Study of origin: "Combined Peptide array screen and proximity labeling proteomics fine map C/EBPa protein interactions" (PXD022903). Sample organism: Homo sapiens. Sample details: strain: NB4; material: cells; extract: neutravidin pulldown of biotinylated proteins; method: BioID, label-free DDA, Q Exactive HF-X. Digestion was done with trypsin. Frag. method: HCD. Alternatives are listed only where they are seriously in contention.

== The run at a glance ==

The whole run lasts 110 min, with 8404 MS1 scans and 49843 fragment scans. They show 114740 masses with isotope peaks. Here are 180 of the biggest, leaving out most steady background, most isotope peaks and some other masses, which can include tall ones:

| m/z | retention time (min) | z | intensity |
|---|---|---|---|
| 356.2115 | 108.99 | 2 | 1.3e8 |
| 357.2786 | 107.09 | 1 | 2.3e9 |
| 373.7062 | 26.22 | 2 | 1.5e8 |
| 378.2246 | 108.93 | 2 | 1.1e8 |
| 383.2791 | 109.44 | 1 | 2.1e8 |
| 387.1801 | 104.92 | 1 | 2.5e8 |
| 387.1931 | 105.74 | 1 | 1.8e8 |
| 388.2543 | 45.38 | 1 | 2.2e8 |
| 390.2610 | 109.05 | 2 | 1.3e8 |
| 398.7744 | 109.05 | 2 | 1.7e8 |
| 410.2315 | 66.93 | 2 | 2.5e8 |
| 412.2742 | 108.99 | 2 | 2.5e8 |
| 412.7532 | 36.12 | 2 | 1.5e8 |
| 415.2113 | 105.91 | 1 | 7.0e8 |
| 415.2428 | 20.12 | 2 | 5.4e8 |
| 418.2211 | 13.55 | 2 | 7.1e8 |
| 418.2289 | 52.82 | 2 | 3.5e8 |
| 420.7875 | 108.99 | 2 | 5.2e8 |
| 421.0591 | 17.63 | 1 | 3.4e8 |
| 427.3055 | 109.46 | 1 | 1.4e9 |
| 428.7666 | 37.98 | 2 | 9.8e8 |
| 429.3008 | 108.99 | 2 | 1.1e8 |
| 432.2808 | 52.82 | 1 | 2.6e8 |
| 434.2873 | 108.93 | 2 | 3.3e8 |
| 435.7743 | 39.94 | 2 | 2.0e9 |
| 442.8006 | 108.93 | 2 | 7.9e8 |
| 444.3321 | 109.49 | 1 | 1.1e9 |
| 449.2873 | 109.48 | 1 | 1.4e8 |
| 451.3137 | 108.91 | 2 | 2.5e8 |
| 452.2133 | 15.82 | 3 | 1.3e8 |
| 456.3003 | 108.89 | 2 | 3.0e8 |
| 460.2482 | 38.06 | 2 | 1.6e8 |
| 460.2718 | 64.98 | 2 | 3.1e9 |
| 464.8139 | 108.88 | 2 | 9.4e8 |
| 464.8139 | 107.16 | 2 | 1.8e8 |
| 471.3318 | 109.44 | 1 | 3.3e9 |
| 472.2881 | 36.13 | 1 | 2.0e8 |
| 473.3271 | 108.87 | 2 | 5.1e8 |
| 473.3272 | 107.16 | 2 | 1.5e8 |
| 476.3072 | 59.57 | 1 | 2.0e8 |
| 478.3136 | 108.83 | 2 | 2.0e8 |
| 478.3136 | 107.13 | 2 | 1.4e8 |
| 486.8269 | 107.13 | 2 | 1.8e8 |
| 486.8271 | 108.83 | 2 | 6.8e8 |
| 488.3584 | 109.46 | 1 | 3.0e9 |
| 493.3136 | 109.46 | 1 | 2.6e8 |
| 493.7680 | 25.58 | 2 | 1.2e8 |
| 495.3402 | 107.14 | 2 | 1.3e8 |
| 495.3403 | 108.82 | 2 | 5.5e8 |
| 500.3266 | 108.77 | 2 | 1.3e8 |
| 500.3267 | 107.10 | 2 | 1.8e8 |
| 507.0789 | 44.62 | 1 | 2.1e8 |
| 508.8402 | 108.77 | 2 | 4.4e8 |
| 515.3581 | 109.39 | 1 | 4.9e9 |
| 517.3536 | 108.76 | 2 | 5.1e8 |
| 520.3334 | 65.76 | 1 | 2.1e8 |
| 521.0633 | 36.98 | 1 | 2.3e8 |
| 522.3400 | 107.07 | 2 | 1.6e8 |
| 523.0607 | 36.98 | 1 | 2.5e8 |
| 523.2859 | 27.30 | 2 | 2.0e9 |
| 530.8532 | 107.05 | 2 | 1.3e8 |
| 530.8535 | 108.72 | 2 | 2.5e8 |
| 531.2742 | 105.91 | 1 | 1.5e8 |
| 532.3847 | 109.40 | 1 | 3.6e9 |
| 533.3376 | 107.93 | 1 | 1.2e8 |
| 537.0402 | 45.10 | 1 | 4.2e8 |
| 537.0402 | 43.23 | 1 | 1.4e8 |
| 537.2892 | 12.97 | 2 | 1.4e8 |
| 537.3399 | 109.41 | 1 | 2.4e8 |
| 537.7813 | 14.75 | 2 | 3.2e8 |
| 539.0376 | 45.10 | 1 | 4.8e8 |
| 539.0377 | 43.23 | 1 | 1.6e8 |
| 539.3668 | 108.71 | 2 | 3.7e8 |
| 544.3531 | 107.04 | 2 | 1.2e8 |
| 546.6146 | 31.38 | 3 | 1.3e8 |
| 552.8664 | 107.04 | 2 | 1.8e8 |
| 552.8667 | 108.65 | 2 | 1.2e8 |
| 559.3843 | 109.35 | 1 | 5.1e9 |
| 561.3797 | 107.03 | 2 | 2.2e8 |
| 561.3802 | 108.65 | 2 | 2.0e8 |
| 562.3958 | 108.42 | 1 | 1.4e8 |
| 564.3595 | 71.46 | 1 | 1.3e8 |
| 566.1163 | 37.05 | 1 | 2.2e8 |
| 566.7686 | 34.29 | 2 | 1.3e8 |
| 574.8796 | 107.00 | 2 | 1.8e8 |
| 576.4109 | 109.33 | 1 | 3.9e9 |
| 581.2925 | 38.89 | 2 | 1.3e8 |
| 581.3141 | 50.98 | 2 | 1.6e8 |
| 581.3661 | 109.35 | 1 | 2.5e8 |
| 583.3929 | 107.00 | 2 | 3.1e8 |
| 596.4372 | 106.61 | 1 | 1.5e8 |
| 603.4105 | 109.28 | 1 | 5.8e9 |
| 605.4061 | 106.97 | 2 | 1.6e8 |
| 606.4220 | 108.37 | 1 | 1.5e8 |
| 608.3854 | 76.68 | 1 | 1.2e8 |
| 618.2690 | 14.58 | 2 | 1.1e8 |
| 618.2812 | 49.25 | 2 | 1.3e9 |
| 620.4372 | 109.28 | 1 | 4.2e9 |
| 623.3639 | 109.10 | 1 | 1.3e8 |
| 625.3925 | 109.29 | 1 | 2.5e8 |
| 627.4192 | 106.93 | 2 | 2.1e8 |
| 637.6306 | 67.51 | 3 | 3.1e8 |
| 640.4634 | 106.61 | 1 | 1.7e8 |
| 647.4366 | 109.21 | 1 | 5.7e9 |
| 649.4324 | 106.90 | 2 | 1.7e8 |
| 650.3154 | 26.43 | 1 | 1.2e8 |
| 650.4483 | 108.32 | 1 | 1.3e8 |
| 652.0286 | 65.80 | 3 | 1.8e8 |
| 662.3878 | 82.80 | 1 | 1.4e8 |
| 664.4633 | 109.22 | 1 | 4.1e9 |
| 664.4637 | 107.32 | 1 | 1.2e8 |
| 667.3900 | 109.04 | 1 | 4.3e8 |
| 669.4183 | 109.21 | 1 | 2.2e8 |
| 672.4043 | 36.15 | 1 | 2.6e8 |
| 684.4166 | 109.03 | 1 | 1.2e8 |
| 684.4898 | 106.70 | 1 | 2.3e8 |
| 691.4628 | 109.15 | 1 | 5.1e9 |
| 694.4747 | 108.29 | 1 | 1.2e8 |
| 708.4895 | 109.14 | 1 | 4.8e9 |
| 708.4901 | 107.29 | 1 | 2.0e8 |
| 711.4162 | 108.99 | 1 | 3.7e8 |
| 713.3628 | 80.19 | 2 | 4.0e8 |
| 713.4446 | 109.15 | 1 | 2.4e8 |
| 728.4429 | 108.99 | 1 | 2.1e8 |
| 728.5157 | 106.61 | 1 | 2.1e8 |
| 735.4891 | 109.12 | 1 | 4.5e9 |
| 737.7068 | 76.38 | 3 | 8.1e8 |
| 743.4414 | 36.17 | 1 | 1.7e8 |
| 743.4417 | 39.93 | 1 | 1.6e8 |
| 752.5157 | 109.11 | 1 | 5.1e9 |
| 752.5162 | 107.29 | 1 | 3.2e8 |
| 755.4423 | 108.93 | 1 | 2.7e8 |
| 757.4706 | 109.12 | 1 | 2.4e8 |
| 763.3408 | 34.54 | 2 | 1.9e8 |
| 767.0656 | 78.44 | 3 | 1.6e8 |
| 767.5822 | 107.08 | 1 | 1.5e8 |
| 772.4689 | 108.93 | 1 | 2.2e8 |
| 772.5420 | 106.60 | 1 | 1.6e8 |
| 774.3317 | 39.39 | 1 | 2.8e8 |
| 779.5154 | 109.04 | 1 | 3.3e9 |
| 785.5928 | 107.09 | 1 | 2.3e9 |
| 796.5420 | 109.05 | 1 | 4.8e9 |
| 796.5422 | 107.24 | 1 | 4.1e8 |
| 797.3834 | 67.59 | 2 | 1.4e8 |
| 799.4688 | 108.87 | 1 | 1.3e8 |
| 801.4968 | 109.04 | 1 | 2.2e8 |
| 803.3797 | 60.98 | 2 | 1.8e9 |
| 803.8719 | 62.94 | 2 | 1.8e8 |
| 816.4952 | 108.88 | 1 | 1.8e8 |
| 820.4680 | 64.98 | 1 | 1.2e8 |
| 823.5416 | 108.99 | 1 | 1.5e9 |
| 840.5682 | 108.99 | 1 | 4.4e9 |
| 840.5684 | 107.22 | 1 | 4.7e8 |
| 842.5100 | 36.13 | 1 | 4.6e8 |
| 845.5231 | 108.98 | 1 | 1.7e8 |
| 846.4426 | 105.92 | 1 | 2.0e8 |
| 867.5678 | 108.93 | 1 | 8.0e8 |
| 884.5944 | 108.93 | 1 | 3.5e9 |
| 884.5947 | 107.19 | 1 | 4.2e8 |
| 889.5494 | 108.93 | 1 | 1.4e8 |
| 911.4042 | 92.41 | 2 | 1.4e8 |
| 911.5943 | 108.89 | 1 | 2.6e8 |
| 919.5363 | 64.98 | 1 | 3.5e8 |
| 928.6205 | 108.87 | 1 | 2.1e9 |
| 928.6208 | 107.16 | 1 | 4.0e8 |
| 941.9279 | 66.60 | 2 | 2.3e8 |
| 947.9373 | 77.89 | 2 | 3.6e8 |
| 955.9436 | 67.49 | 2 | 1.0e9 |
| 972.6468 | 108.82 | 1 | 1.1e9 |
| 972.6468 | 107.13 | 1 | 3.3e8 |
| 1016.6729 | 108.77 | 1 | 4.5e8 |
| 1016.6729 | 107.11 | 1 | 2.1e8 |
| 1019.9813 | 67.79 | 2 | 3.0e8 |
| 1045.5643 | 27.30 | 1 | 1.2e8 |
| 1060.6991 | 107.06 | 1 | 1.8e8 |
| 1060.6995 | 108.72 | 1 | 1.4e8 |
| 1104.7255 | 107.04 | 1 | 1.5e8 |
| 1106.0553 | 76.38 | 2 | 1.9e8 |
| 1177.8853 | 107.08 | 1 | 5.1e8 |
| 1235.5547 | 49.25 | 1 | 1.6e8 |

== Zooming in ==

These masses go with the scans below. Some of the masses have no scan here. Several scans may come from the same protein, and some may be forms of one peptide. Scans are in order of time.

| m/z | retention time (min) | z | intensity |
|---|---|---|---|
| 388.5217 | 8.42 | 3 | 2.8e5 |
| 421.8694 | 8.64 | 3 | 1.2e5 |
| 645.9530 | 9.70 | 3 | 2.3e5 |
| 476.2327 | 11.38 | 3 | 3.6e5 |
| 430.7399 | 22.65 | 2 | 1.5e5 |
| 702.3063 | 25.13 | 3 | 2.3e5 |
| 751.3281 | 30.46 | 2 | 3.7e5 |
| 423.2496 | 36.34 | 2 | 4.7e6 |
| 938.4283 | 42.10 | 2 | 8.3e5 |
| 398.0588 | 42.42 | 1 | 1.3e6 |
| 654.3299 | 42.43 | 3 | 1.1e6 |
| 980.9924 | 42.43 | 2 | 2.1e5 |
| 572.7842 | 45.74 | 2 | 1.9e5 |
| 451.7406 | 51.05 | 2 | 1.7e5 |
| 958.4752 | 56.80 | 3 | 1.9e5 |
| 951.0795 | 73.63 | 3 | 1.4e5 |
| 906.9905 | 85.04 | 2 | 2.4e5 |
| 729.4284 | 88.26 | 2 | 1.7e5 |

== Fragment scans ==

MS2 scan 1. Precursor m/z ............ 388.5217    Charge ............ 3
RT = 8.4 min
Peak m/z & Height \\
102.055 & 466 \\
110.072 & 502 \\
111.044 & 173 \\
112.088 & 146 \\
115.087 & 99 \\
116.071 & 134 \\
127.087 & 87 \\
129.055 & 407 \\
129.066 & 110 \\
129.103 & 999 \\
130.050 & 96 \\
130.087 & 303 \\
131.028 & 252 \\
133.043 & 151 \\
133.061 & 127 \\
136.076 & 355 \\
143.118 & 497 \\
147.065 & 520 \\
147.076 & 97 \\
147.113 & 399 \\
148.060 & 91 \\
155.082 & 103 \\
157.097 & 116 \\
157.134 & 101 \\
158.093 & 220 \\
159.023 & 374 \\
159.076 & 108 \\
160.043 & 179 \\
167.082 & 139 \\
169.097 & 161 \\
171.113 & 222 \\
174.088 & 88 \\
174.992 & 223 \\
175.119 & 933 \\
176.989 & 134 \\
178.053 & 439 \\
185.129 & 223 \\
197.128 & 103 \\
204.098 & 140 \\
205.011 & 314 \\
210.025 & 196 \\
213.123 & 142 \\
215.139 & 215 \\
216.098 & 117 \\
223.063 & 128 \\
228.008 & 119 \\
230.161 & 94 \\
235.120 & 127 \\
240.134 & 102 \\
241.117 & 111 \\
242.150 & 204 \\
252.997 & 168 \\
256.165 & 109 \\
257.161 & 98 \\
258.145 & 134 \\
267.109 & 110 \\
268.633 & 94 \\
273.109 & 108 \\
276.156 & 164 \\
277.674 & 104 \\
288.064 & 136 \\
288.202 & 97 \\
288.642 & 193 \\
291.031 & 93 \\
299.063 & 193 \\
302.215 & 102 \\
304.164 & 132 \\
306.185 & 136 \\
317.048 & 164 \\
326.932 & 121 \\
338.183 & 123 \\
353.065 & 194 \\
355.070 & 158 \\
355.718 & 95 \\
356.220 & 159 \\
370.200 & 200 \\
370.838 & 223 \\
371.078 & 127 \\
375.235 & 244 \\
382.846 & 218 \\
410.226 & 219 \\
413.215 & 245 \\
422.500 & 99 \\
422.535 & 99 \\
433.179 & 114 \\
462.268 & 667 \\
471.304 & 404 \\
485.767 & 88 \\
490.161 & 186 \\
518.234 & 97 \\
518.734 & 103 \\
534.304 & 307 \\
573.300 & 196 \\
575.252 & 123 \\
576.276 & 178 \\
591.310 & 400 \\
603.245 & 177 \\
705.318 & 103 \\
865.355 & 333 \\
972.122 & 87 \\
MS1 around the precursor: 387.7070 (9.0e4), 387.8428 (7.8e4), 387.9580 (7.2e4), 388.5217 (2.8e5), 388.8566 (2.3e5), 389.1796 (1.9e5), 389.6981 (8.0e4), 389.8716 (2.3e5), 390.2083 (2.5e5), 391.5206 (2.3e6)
Interpretation: KGIC[Carbamidomethyl]EYHEK, probability 99%
Source protein: Protein SGT1 homolog (SUGT1, Q9Y2Z0)
Fragment matches: 102.055 -> E immonium; 110.072 -> H immonium; 129.103 -> y1-H2O; 130.087 -> y1-NH3; 133.043 -> C(cam) immonium; 136.076 -> Y immonium; 147.113 -> y1; 169.097 -> b2-NH3; 258.145 -> y2-H2O; 276.156 -> y2; 288.642 -> y4++; 382.846 -> prec-NH3+++; 413.215 -> y3; 433.179 -> y6++; 518.234 -> y8++; 518.734 -> y8++ isotope; 576.276 -> y4; 705.318 -> y5; 865.355 -> y6

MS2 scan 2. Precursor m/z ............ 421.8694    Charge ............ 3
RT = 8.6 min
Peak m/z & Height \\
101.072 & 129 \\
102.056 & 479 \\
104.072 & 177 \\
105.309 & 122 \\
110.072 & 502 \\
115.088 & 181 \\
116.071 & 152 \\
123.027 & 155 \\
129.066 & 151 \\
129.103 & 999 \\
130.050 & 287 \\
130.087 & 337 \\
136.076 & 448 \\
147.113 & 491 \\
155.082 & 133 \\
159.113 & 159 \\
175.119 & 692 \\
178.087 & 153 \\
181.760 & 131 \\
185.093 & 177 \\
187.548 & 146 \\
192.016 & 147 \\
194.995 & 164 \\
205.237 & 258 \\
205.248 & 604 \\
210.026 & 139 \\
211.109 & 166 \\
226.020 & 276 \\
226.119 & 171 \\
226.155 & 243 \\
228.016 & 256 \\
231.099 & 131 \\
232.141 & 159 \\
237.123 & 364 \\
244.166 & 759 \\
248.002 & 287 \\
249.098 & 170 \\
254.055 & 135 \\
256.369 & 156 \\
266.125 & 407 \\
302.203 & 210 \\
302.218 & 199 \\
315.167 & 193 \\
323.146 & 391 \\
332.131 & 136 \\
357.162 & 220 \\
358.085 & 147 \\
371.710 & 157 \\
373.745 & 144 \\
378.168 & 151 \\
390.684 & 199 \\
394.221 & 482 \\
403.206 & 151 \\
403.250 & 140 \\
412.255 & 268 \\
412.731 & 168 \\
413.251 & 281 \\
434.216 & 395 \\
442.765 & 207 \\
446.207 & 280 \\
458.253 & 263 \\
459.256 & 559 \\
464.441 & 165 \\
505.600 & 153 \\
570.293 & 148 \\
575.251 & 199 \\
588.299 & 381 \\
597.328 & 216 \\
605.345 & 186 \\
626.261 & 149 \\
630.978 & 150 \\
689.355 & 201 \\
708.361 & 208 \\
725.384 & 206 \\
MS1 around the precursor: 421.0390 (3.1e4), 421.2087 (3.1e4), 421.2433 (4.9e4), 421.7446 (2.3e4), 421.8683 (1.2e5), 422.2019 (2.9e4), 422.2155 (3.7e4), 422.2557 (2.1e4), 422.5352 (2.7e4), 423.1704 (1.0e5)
Interpretation: KGEMETESQPK, probability 99%
Source protein: PABIR family member 2 (PABIR2, Q7Z309)
Fragment matches: 101.072 -> Q immonium; 102.056 -> E immonium; 129.103 -> y1-H2O; 130.087 -> y1-NH3; 147.113 -> y1; 226.155 -> y2-H2O; 244.166 -> y2; 315.167 -> b3; 446.207 -> b4; 459.256 -> y4; 570.293 -> y5-H2O; 575.251 -> b5; 588.299 -> y5; 689.355 -> y6

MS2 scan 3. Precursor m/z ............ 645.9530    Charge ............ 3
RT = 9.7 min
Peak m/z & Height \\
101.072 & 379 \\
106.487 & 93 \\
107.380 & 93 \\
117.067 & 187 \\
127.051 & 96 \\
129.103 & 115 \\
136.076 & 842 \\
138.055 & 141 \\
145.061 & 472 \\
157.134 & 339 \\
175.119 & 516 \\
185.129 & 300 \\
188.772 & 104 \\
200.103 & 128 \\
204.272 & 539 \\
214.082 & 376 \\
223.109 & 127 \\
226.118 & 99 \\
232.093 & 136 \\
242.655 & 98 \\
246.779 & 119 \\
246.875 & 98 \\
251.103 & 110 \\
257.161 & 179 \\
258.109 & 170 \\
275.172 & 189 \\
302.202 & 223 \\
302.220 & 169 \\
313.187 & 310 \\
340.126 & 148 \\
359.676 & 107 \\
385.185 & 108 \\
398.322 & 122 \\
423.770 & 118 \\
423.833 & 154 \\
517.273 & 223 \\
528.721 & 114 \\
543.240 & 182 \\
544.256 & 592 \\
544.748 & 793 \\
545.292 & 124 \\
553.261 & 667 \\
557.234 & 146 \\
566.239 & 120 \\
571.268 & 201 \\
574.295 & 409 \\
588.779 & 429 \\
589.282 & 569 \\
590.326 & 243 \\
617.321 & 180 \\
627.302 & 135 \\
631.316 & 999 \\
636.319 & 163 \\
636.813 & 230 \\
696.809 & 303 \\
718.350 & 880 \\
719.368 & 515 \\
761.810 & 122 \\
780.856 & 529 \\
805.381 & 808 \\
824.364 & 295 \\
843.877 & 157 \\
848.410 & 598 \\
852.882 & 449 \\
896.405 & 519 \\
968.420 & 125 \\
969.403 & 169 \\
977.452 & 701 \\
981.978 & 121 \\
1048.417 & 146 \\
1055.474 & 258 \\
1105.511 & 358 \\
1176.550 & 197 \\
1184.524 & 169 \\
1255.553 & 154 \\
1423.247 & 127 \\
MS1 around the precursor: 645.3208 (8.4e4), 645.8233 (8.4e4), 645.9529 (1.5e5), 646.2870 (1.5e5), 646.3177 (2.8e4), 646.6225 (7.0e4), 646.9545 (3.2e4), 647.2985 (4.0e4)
Interpretation: GSSGSPAHAESYSSGGGGQQK, probability 99%
Source protein: Fos-related antigen 2 (FOSL2, P15408)
Fragment matches: 101.072 -> Q immonium; 117.067 -> a2; 127.051 -> b2-H2O; 129.103 -> y1-H2O; 136.076 -> Y immonium; 145.061 -> b2; 214.082 -> b3-H2O; 223.109 -> internal-SY-CO; 232.093 -> b3; 251.103 -> internal-SY; 257.161 -> y2-H2O; 275.172 -> y2; 359.676 -> y8++; 517.273 -> y5; 557.234 -> b12-H2O++; 566.239 -> b12++; 574.295 -> y6; 631.316 -> y7; 696.809 -> y14++; 718.350 -> y8; 780.856 -> y16++; 805.381 -> y9; 824.364 -> y17++; 843.877 -> y18-H2O++; 852.882 -> y18++; 896.405 -> y19++; 968.420 -> b11; 1055.474 -> y11; 1184.524 -> y12; 1255.553 -> y13

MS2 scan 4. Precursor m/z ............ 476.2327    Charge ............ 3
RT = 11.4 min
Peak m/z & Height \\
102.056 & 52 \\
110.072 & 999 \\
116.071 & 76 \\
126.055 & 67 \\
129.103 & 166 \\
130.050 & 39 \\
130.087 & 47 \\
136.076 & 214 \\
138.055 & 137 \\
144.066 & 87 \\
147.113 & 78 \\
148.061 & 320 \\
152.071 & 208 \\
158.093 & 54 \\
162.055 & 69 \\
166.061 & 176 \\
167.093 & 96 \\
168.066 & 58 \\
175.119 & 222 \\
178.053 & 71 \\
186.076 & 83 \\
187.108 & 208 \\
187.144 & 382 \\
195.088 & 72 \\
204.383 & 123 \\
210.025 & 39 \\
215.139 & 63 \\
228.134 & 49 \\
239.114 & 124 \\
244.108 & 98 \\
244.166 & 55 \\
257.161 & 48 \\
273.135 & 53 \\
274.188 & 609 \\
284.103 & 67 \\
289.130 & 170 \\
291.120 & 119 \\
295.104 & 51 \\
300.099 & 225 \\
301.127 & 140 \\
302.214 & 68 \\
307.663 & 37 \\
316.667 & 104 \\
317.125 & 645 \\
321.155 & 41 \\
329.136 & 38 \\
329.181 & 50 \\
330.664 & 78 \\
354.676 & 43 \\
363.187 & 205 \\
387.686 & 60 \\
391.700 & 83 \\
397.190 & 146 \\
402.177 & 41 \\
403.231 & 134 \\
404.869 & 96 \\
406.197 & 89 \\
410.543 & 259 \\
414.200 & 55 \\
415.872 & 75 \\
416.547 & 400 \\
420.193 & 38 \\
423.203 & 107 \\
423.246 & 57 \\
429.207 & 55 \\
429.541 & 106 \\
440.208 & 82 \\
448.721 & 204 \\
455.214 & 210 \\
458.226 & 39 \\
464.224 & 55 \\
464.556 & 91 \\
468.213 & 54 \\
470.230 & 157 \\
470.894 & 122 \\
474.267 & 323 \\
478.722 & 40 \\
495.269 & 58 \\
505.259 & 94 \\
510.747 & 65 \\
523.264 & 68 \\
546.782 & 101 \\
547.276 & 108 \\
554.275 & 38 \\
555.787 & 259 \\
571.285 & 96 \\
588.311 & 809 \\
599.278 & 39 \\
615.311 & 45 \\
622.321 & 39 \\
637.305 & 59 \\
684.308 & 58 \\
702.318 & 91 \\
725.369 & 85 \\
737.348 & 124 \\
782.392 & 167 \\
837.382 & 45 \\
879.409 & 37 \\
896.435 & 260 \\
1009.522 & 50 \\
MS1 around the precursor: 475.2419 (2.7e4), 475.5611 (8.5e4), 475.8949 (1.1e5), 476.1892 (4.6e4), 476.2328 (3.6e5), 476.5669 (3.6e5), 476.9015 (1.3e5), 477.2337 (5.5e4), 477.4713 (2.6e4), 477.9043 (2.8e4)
Interpretation: YH[Oxidation]TINGHNAEVR, probability 75% or something unlisted, probability 25%
Source protein: Heterogeneous nuclear ribonucleoproteins A2/B1 (HNRNPA2B1, P22626), if the peptide is right
Fragment matches: 102.056 -> E immonium; 110.072 -> H immonium; 136.076 -> Y immonium; 158.093 -> y1-NH3; 167.093 -> internal-GH-CO; 175.119 -> y1; 187.144 -> internal-TI-CO; 195.088 -> internal-GH; 215.139 -> internal-TI; 228.134 -> internal-IN; 257.161 -> y2-NH3; 274.188 -> y2; 289.130 -> a2; 317.125 -> b2; 329.181 -> internal-TIN; 354.676 -> y6-NH3++; 363.187 -> y6++; 391.700 -> y7++; 403.231 -> y3; 414.200 -> internal-NAEV; 420.193 -> b7++; 440.208 -> y8-NH3++; 448.721 -> y8++; 468.213 -> b8-H2O++; 470.230 -> prec-H2O+++; 474.267 -> y4; 505.259 -> y9++; 546.782 -> y10-H2O++; 547.276 -> y10-NH3++; 555.787 -> y10++; 571.285 -> y5-NH3; 588.311 -> y5; 684.308 -> b6-H2O; 702.318 -> b6; 725.369 -> y6; 782.392 -> y7; 879.409 -> y8-NH3; 896.435 -> y8; 1009.522 -> y9

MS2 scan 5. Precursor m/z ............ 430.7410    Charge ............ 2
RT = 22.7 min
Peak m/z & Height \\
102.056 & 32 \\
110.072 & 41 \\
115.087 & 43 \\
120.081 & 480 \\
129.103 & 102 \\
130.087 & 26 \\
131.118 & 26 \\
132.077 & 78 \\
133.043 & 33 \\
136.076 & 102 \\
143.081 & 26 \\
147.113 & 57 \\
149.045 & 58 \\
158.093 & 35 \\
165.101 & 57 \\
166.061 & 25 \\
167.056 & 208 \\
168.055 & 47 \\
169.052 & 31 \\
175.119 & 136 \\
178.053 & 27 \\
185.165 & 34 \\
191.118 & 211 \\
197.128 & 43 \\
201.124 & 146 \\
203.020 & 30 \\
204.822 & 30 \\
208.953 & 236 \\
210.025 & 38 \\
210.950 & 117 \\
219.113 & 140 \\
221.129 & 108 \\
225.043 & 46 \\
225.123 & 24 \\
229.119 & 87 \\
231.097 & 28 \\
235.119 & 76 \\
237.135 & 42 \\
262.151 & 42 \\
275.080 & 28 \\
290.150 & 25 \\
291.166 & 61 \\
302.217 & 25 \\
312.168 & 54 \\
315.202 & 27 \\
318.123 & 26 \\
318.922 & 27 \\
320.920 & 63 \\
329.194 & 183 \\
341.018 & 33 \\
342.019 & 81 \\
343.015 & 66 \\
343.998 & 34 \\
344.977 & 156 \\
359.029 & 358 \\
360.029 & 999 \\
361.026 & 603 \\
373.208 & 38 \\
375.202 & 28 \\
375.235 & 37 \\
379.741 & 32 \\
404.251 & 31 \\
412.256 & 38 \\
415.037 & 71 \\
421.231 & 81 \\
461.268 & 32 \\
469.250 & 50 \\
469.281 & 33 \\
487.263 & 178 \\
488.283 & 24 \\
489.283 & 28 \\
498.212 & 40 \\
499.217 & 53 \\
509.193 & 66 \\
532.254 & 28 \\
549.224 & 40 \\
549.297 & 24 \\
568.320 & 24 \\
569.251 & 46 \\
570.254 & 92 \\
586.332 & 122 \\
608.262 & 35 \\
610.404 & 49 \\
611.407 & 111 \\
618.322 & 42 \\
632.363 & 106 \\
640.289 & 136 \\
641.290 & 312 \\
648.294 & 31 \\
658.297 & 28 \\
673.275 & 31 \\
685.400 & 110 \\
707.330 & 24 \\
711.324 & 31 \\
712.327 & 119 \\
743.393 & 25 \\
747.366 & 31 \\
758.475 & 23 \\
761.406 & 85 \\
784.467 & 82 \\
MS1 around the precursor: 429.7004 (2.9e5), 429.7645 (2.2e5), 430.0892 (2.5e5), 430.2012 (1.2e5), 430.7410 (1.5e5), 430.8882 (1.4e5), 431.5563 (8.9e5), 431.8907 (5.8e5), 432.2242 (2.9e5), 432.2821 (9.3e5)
Interpretation: VEEVLSGK, probability 90%
Source protein: Fatty acyl-CoA reductase 1 (FAR1, Q8WVX9)
Fragment matches: 102.056 -> E immonium; 129.103 -> y1-H2O; 130.087 -> y1-NH3; 147.113 -> y1; 201.124 -> a2; 229.119 -> b2; 291.166 -> y3; 404.251 -> y4; 632.363 -> y6; 743.393 -> y7-H2O; 761.406 -> y7
Probably mixed in: NC[Carbamidomethyl]PHVVVGTPGR, 3+, precursor 431.56. Ions: 175.119 -> y1; 275.080 -> b2; 329.194 -> y3; 487.263 -> y5; 509.193 -> b4; 586.332 -> y6; 608.262 -> b5; 685.400 -> y7; 707.330 -> b6; 784.467 -> y8

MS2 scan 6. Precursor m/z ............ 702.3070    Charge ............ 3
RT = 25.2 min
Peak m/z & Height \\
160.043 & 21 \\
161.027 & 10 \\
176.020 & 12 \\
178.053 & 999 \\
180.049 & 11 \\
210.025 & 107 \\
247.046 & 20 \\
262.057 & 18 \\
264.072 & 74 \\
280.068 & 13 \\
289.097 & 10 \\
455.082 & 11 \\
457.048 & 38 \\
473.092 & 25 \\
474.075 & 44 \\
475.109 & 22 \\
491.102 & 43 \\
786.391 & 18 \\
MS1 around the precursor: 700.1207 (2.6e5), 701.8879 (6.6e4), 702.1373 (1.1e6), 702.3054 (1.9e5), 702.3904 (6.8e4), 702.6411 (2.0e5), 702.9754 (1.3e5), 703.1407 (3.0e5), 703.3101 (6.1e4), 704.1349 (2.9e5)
Interpretation: C[Carbamidomethyl]QEAQNGSESEVWTHQSK, probability 60% or something unlisted, probability 40%
Source protein: Protein SGT1 homolog (SUGT1, Q9Y2Z0), if the peptide is right
Fragment matches: 289.097 -> b2; 786.391 -> y6

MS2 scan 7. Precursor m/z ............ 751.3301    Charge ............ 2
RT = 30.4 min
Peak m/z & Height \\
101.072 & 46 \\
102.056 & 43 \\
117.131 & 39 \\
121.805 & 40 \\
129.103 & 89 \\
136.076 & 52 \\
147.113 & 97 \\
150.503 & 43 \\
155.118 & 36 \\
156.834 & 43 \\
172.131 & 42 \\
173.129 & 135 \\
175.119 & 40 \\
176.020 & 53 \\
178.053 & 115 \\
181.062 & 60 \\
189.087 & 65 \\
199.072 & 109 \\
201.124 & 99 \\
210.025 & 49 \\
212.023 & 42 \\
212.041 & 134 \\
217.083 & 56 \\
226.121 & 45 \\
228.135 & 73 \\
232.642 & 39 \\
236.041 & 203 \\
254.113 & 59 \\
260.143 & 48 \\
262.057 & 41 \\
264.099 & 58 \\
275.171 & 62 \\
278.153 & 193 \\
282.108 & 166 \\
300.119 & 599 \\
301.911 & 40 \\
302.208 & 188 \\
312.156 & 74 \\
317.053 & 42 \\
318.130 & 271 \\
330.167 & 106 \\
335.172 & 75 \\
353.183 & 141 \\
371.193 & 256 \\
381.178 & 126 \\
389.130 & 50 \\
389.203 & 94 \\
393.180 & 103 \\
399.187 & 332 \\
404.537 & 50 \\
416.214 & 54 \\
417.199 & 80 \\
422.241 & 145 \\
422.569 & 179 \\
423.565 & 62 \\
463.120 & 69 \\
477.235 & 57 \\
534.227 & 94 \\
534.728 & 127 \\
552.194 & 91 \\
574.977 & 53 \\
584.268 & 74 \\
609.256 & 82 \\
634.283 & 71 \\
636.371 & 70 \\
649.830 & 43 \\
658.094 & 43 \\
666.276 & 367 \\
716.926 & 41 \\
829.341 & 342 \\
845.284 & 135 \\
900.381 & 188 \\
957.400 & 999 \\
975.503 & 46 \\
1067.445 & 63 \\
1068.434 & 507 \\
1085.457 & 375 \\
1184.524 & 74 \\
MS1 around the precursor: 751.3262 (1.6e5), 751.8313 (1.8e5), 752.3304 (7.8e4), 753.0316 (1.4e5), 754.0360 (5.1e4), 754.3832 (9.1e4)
Interpretation: ESTVQGAYGSEDMK, probability 99%
Source protein: General transcription factor IIE subunit 1 (GTF2E1, P29083)
Fragment matches: 101.072 -> Q immonium; 102.056 -> a1; 129.103 -> y1-H2O; 136.076 -> Y immonium; 147.113 -> y1; 173.129 -> internal-TV-CO; 189.087 -> a2; 199.072 -> b2-H2O; 201.124 -> internal-TV; 217.083 -> b2; 228.135 -> internal-VQ; 260.143 -> y2-H2O; 278.153 -> y2; 300.119 -> b3-H2O; 318.130 -> b3; 389.130 -> internal-GSED; 389.203 -> a4; 393.180 -> y3; 399.187 -> b4-H2O; 416.214 -> internal-STVQ; 417.199 -> b4; 534.227 -> y10-H2O++; 584.268 -> b6-H2O; 609.256 -> y5; 634.283 -> y12-H2O++; 666.276 -> y6; 829.341 -> y7; 900.381 -> y8; 957.400 -> y9; 1067.445 -> y10-H2O; 1068.434 -> y10-NH3; 1085.457 -> y10; 1184.524 -> y11

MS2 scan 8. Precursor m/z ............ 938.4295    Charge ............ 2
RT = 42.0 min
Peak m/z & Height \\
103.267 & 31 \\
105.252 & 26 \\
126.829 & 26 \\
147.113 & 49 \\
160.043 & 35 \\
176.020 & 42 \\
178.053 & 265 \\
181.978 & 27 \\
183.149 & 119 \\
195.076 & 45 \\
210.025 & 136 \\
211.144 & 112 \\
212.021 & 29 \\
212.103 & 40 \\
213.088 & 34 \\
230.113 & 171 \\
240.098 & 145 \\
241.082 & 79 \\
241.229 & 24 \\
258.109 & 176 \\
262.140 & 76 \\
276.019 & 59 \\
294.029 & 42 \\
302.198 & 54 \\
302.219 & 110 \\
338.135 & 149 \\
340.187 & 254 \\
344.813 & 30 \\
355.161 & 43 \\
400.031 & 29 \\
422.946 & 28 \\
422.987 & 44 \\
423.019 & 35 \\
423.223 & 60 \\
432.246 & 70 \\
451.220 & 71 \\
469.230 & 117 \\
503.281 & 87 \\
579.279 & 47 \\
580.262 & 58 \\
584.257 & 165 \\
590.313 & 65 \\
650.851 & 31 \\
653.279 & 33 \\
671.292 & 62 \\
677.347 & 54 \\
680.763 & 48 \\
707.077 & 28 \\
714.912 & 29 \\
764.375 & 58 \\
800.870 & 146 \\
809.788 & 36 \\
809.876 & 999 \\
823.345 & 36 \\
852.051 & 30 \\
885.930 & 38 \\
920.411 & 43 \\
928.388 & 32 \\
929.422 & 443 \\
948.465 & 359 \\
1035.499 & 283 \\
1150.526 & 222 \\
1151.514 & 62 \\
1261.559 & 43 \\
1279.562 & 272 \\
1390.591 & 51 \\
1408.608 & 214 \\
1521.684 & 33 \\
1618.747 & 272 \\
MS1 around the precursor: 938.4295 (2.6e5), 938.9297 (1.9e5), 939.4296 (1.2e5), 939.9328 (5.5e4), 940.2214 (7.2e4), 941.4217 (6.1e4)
Interpretation: QEPLEEDSPSSSSAGLDK, probability 99%
Source protein: Fos-related antigen 2 (FOSL2, P15408)
Fragment matches: 147.113 -> y1; 183.149 -> internal-PL-CO; 211.144 -> internal-PL; 230.113 -> a2; 240.098 -> b2-H2O; 241.082 -> b2-NH3; 258.109 -> b2; 262.140 -> y2; 338.135 -> b3-NH3; 340.187 -> internal-EPL; 355.161 -> b3; 432.246 -> y4; 451.220 -> b4-NH3; 469.230 -> internal-EPLE; 503.281 -> y5; 579.279 -> b5-H2O; 580.262 -> b5-NH3; 584.257 -> internal-PLEED; 590.313 -> y6; 671.292 -> internal-PLEEDS; 677.347 -> y7; 764.375 -> y8; 800.870 -> y16-H2O++; 809.876 -> y16++; 823.345 -> b7-H2O; 928.388 -> b8; 929.422 -> prec-H2O++; 948.465 -> y10; 1035.499 -> y11; 1150.526 -> y12; 1261.559 -> y13-H2O; 1279.562 -> y13; 1390.591 -> y14-H2O; 1408.608 -> y14; 1521.684 -> y15; 1618.747 -> y16

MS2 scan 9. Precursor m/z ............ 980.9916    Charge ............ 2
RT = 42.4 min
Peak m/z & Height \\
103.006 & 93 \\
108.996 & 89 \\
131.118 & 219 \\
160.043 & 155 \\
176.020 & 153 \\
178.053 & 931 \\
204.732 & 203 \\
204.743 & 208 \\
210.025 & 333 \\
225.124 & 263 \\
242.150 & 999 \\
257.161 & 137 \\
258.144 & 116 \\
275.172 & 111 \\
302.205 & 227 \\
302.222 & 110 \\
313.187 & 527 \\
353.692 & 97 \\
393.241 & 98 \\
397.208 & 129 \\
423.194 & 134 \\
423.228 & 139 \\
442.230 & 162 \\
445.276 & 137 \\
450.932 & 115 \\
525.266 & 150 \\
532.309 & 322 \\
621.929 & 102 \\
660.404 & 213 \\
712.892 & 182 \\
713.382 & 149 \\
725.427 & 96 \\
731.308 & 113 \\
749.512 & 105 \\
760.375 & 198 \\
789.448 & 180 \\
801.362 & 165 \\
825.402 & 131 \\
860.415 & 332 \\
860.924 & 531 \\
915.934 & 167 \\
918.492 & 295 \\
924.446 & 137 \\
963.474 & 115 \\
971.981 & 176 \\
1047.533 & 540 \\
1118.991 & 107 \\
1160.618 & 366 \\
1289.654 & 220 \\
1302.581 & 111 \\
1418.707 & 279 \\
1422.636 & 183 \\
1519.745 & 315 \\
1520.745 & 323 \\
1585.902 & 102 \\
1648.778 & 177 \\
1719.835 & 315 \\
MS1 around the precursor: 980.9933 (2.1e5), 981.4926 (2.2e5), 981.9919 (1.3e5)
Interpretation: LQAETEELEEEKSGLQK, probability 99%
Source protein: Fos-related antigen 2 (FOSL2, P15408)
Fragment matches: 225.124 -> b2-NH3; 242.150 -> b2; 257.161 -> y2-H2O; 258.144 -> y2-NH3; 275.172 -> y2; 313.187 -> b3; 442.230 -> b4; 445.276 -> y4; 525.266 -> b5-H2O; 532.309 -> y5; 660.404 -> y6; 760.375 -> y13++; 789.448 -> y7; 801.362 -> b7; 860.415 -> y15++; 860.924 -> y15++ isotope; 915.934 -> y16-NH3++; 918.492 -> y8; 924.446 -> y16++; 971.981 -> prec-H2O++; 1047.533 -> y9; 1160.618 -> y10; 1289.654 -> y11; 1418.707 -> y12; 1519.745 -> y13; 1520.745 -> y13 isotope; 1648.778 -> y14; 1719.835 -> y15

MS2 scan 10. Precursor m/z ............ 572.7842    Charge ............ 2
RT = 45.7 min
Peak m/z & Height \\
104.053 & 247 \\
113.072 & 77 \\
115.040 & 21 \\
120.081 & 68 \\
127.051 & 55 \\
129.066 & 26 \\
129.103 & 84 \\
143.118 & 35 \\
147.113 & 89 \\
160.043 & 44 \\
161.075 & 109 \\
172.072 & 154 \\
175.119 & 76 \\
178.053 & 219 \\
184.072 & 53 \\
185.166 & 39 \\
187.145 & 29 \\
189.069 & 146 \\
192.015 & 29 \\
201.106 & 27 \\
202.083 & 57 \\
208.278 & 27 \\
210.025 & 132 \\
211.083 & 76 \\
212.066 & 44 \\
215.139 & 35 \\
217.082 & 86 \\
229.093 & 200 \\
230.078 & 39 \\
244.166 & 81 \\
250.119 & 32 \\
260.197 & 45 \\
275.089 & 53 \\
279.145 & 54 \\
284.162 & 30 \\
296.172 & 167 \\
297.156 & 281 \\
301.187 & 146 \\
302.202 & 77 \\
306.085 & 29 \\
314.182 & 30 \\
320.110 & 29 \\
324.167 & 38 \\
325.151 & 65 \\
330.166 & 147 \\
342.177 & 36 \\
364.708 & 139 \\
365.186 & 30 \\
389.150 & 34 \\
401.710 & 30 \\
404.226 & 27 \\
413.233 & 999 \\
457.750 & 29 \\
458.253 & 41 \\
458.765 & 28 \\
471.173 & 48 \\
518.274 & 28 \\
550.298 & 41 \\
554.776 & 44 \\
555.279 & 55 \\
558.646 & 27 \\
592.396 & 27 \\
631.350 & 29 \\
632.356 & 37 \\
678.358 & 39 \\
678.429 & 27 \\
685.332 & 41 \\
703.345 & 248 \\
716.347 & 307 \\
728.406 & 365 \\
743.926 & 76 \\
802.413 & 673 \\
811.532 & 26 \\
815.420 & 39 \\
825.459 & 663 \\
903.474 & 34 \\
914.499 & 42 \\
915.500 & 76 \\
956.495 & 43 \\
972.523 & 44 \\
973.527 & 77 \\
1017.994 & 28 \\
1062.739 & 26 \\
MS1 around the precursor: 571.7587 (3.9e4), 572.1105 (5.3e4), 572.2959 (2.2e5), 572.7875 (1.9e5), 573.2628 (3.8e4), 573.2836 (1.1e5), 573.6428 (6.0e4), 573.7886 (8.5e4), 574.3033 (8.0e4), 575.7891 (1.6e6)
Interpretation: GMMPPLNTQR, probability 99%
Source protein: Isoform RSRFC4 of Myocyte-specific enhancer factor 2A (MEF2A, Q02078-3)
Fragment matches: 104.053 -> M immonium; 161.075 -> a2; 175.119 -> y1; 189.069 -> b2; 320.110 -> b3; 364.708 -> y6++; 404.226 -> y3; 413.233 -> y7++; 518.274 -> y4; 631.350 -> y5; 728.406 -> y6; 825.459 -> y7; 956.495 -> y8

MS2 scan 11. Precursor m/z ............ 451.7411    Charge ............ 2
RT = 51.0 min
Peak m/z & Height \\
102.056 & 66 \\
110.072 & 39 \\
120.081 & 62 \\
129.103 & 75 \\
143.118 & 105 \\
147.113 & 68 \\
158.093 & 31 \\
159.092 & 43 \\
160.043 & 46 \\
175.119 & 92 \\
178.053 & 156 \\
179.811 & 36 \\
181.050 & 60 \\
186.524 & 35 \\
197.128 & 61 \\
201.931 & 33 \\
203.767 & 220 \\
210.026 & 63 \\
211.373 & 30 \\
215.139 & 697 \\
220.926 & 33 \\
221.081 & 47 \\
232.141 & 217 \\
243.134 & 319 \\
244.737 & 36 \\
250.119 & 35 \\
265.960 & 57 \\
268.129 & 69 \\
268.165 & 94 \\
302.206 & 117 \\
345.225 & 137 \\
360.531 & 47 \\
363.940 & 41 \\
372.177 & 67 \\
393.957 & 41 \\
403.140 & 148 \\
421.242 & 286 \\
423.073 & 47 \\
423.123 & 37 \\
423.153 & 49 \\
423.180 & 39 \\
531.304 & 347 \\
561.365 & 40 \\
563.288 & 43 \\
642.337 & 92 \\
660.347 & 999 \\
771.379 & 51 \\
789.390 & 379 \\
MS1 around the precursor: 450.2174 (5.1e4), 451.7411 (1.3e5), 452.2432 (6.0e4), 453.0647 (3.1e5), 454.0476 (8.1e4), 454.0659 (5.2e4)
Interpretation: LEEWLGR, probability 98%
Source protein: Methionine--tRNA ligase, cytoplasmic (MARS1, P56192) (or a close relative)
Fragment matches: 102.056 -> E immonium; 158.093 -> y1-NH3; 159.092 -> W immonium; 175.119 -> y1; 215.139 -> a2; 232.141 -> y2; 243.134 -> b2; 345.225 -> y3; 372.177 -> b3; 531.304 -> y4; 642.337 -> y5-H2O; 660.347 -> y5; 771.379 -> y6-H2O; 789.390 -> y6

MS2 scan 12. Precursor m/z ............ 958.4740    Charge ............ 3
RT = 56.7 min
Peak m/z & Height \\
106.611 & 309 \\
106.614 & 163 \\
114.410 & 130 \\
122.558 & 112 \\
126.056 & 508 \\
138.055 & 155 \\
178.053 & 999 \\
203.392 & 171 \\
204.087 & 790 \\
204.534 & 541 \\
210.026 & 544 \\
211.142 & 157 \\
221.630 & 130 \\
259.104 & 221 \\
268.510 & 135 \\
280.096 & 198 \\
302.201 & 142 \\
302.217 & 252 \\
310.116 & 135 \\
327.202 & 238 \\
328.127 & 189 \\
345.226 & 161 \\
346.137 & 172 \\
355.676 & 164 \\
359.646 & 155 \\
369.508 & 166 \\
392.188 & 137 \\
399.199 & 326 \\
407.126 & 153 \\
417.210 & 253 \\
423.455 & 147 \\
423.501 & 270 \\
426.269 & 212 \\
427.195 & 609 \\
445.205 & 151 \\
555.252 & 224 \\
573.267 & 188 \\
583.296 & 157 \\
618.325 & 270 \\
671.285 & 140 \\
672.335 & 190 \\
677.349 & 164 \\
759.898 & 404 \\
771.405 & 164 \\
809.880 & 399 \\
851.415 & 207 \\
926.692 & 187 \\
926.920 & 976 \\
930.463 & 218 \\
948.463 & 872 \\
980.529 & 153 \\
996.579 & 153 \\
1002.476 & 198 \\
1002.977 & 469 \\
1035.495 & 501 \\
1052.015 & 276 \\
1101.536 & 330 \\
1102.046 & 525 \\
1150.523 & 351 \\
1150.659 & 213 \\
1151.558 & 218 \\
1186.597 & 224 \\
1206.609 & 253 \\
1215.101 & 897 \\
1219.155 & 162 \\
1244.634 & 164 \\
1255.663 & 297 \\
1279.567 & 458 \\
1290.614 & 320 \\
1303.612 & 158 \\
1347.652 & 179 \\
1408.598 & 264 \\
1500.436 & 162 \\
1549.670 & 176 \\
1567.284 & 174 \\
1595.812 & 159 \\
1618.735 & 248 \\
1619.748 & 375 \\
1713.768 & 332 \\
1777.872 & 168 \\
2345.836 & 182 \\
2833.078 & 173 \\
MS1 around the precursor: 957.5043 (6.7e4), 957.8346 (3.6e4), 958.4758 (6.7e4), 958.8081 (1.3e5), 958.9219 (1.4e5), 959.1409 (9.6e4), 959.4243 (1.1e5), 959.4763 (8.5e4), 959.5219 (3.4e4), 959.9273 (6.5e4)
Compared with scan 8, this peptide measures about 997.56 Da heavier. Recurring here: scan 8's y7, y10, y11, y12, y13, y14, y16 and y16++. Moved by the same mass: scan 8's b2 to 1255.663 (b14 here).
Interpretation: SGGGSVGAVVVKQEPLEEDSPSSSSAGLDK, probability 99%
Source protein: Fos-related antigen 2 (FOSL2, P15408)
Fragment matches: 259.104 -> b4; 327.202 -> internal-VGAV; 328.127 -> b5-H2O; 346.137 -> b5; 417.210 -> y9-H2O++; 427.195 -> b6-H2O; 445.205 -> b6; 555.252 -> b8-H2O; 573.267 -> b8; 671.285 -> internal-PLEEDS; 672.335 -> b9; 677.349 -> y7; 771.405 -> b10; 809.880 -> y16++; 851.415 -> y9; 930.463 -> y10-H2O; 948.463 -> y10; 1002.476 -> y19++; 1002.977 -> y19++ isotope; 1035.495 -> y11; 1052.015 -> y20++; 1101.536 -> y21++; 1102.046 -> y21++ isotope; 1150.523 -> y12; 1186.597 -> y23++; 1206.609 -> y24-NH3++; 1215.101 -> y24++; 1255.663 -> b14; 1279.567 -> y13; 1408.598 -> y14; 1618.735 -> y16; 1619.748 -> y16 isotope

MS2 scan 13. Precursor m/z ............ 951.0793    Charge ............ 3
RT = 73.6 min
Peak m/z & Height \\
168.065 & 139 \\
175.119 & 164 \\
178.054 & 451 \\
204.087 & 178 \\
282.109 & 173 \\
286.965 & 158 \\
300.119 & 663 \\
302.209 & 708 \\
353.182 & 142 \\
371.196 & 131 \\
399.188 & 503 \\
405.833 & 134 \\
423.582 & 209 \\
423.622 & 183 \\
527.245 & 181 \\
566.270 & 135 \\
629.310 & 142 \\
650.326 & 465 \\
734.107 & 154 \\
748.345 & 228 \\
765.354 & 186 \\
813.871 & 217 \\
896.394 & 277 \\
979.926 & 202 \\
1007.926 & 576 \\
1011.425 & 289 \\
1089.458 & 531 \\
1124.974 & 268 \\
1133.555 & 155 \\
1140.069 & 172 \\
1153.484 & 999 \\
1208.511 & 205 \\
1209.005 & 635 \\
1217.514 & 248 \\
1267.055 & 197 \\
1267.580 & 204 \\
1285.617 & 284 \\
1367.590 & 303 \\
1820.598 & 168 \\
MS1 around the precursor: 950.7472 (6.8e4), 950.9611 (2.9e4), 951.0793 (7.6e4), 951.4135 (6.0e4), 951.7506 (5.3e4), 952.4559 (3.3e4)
Interpretation: ESTVQGAYGSEDMKEGGIDMDAFQER picked at isotope +1, probability 99%
Source protein: General transcription factor IIE subunit 1 (GTF2E1, P29083)
Fragment matches: 175.119 -> y1; 300.119 -> b3-H2O; 399.188 -> b4-H2O; 527.245 -> b5-H2O; 650.326 -> y5; 748.345 -> y13++; 765.354 -> y6; 813.871 -> y14++; 896.394 -> y7; 1007.926 -> y18++; 1011.425 -> y8; 1089.458 -> y19++; 1124.974 -> y20++; 1153.484 -> y21++; 1208.511 -> y22-H2O++; 1209.005 -> y22-NH3++; 1217.514 -> y22++; 1267.055 -> y23++; 1367.590 -> y12

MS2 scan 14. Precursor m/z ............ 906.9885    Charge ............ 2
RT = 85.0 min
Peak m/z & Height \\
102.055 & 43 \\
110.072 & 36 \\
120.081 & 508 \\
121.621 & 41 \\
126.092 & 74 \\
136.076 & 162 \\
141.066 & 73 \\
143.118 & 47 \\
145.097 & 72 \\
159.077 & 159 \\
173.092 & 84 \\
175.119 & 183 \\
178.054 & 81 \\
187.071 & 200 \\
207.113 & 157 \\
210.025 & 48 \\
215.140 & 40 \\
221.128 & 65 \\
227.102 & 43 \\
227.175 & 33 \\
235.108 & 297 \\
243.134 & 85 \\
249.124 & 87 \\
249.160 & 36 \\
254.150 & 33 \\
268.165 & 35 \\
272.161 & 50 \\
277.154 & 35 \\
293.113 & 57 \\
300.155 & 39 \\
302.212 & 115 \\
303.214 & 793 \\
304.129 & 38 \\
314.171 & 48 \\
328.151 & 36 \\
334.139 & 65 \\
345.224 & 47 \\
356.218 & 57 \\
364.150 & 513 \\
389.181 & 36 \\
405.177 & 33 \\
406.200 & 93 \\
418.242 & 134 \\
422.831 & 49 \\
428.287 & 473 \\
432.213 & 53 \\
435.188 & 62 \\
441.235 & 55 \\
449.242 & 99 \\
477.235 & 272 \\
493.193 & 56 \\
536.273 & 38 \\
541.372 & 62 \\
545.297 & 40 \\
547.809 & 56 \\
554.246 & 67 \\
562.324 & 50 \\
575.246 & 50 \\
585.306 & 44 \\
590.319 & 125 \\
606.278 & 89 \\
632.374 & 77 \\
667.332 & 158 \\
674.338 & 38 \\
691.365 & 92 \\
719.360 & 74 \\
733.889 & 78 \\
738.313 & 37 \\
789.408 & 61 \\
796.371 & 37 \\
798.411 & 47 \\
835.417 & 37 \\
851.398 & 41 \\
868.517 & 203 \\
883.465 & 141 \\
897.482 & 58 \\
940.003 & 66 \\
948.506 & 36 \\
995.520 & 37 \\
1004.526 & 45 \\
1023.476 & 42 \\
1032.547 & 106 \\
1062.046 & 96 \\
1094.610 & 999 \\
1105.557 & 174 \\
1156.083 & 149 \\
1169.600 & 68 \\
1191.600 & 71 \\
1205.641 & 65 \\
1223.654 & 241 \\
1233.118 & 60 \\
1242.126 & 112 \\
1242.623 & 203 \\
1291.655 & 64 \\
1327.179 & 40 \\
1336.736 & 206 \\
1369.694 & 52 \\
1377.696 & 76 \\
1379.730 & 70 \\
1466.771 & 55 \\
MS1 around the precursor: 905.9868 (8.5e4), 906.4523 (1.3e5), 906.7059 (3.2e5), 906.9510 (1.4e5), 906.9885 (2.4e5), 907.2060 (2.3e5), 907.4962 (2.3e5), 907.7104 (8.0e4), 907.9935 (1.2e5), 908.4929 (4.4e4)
Interpretation: AYEILEPEPTEIPALK, probability 99%
Source protein: General transcription factor IIE subunit 1 (GTF2E1, P29083)
Fragment matches: 102.055 -> E immonium; 136.076 -> Y immonium; 207.113 -> a2; 235.108 -> b2; 328.151 -> internal-EPT; 356.218 -> internal-EIL; 364.150 -> b3; 406.200 -> internal-YEI; 428.287 -> y4; 441.235 -> internal-PTEI; 449.242 -> a4; 477.235 -> b4; 541.372 -> y5; 547.809 -> y10++; 554.246 -> internal-PEPTE; 562.324 -> a5; 590.319 -> b5; 667.332 -> internal-PEPTEI; 691.365 -> a6; 719.360 -> b6; 798.411 -> b7-H2O; 868.517 -> y8; 1094.610 -> y10; 1205.641 -> y11-H2O; 1223.654 -> y11; 1336.736 -> y12

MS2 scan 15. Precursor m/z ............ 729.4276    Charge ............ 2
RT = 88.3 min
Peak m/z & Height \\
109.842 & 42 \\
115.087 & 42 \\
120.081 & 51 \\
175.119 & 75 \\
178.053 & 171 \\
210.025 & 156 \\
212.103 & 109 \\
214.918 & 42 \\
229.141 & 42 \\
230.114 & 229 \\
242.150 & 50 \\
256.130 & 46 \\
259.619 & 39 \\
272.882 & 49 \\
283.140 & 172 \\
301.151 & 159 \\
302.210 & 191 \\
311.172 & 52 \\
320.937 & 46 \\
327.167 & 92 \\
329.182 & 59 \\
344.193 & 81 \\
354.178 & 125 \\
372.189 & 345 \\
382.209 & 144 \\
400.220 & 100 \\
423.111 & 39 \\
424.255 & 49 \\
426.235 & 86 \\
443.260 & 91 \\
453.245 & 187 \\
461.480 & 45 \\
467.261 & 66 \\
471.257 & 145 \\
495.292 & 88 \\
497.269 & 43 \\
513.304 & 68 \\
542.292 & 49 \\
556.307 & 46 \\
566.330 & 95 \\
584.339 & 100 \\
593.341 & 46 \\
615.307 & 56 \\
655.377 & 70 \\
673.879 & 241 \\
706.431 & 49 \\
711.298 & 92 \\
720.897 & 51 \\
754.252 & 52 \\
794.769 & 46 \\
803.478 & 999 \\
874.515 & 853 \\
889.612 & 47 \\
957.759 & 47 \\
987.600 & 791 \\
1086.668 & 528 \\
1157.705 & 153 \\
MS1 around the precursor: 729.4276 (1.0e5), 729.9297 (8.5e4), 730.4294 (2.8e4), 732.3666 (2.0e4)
Interpretation: AASAAVLAPLGFTLR, probability 99%
Source protein: Dehydrodolichyl diphosphate synthase complex subunit NUS1 (NUS1, Q96E22)
Fragment matches: 115.087 -> a2; 120.081 -> F immonium; 175.119 -> y1; 212.103 -> b3-H2O; 230.114 -> b3; 242.150 -> internal-AAV; 283.140 -> b4-H2O; 301.151 -> b4; 329.182 -> internal-SAAV; 344.193 -> a5; 354.178 -> b5-H2O; 372.189 -> b5; 443.260 -> a6; 453.245 -> b6-H2O; 471.257 -> b6; 566.330 -> b7-H2O; 584.339 -> b7; 593.341 -> y5; 655.377 -> b8; 706.431 -> y6; 803.478 -> y7; 874.515 -> y8; 987.600 -> y9; 1086.668 -> y10; 1157.705 -> y11

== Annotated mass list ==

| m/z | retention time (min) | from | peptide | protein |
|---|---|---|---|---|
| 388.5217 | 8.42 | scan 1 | KGIC[Carbamidomethyl]EYHEK | SUGT1 |
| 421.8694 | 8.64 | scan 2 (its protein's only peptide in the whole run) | KGEMETESQPK | PABIR2 (rests on one peptide) |
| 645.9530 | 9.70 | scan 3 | GSSGSPAHAESYSSGGGGQQK | FOSL2 |
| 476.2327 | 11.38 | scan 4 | YH[Oxidation]TINGHNAEVR (uncertain) | HNRNPA2B1, if the peptide is right |
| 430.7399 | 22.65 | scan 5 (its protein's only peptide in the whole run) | VEEVLSGK | FAR1 (rests on one peptide) |
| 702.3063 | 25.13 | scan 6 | C[Carbamidomethyl]QEAQNGSESEVWTHQSK (uncertain) | SUGT1, if the peptide is right |
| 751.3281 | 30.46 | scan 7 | ESTVQGAYGSEDMK | GTF2E1 |
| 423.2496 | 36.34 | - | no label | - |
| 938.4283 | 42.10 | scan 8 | QEPLEEDSPSSSSAGLDK | FOSL2 |
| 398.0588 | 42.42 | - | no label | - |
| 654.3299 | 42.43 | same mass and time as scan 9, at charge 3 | LQAETEELEEEKSGLQK | FOSL2 |
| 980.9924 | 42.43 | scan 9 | LQAETEELEEEKSGLQK | FOSL2 |
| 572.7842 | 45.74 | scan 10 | GMMPPLNTQR | MEF2A |
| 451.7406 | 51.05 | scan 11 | LEEWLGR | MARS1 (or a close relative) |
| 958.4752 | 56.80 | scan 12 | SGGGSVGAVVVKQEPLEEDSPSSSSAGLDK | FOSL2 |
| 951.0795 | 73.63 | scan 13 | ESTVQGAYGSEDMKEGGIDMDAFQER picked at isotope +1 | GTF2E1 |
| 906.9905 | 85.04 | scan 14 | AYEILEPEPTEIPALK | GTF2E1 |
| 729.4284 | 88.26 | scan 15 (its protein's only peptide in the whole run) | AASAAVLAPLGFTLR | NUS1 (rests on one peptide) |

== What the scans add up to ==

- Scans 3, 8, 9 and 12: 4 peptides of Fos-related antigen 2 (FOSL2, P15408). These scans cover residues 15-35, 152-168 and 211-240 of its 326 residues.
- Scans 7, 13 and 14: 3 peptides of General transcription factor IIE subunit 1 (GTF2E1, P29083). These scans cover residues 200-215 and 283-308 of its 439 residues.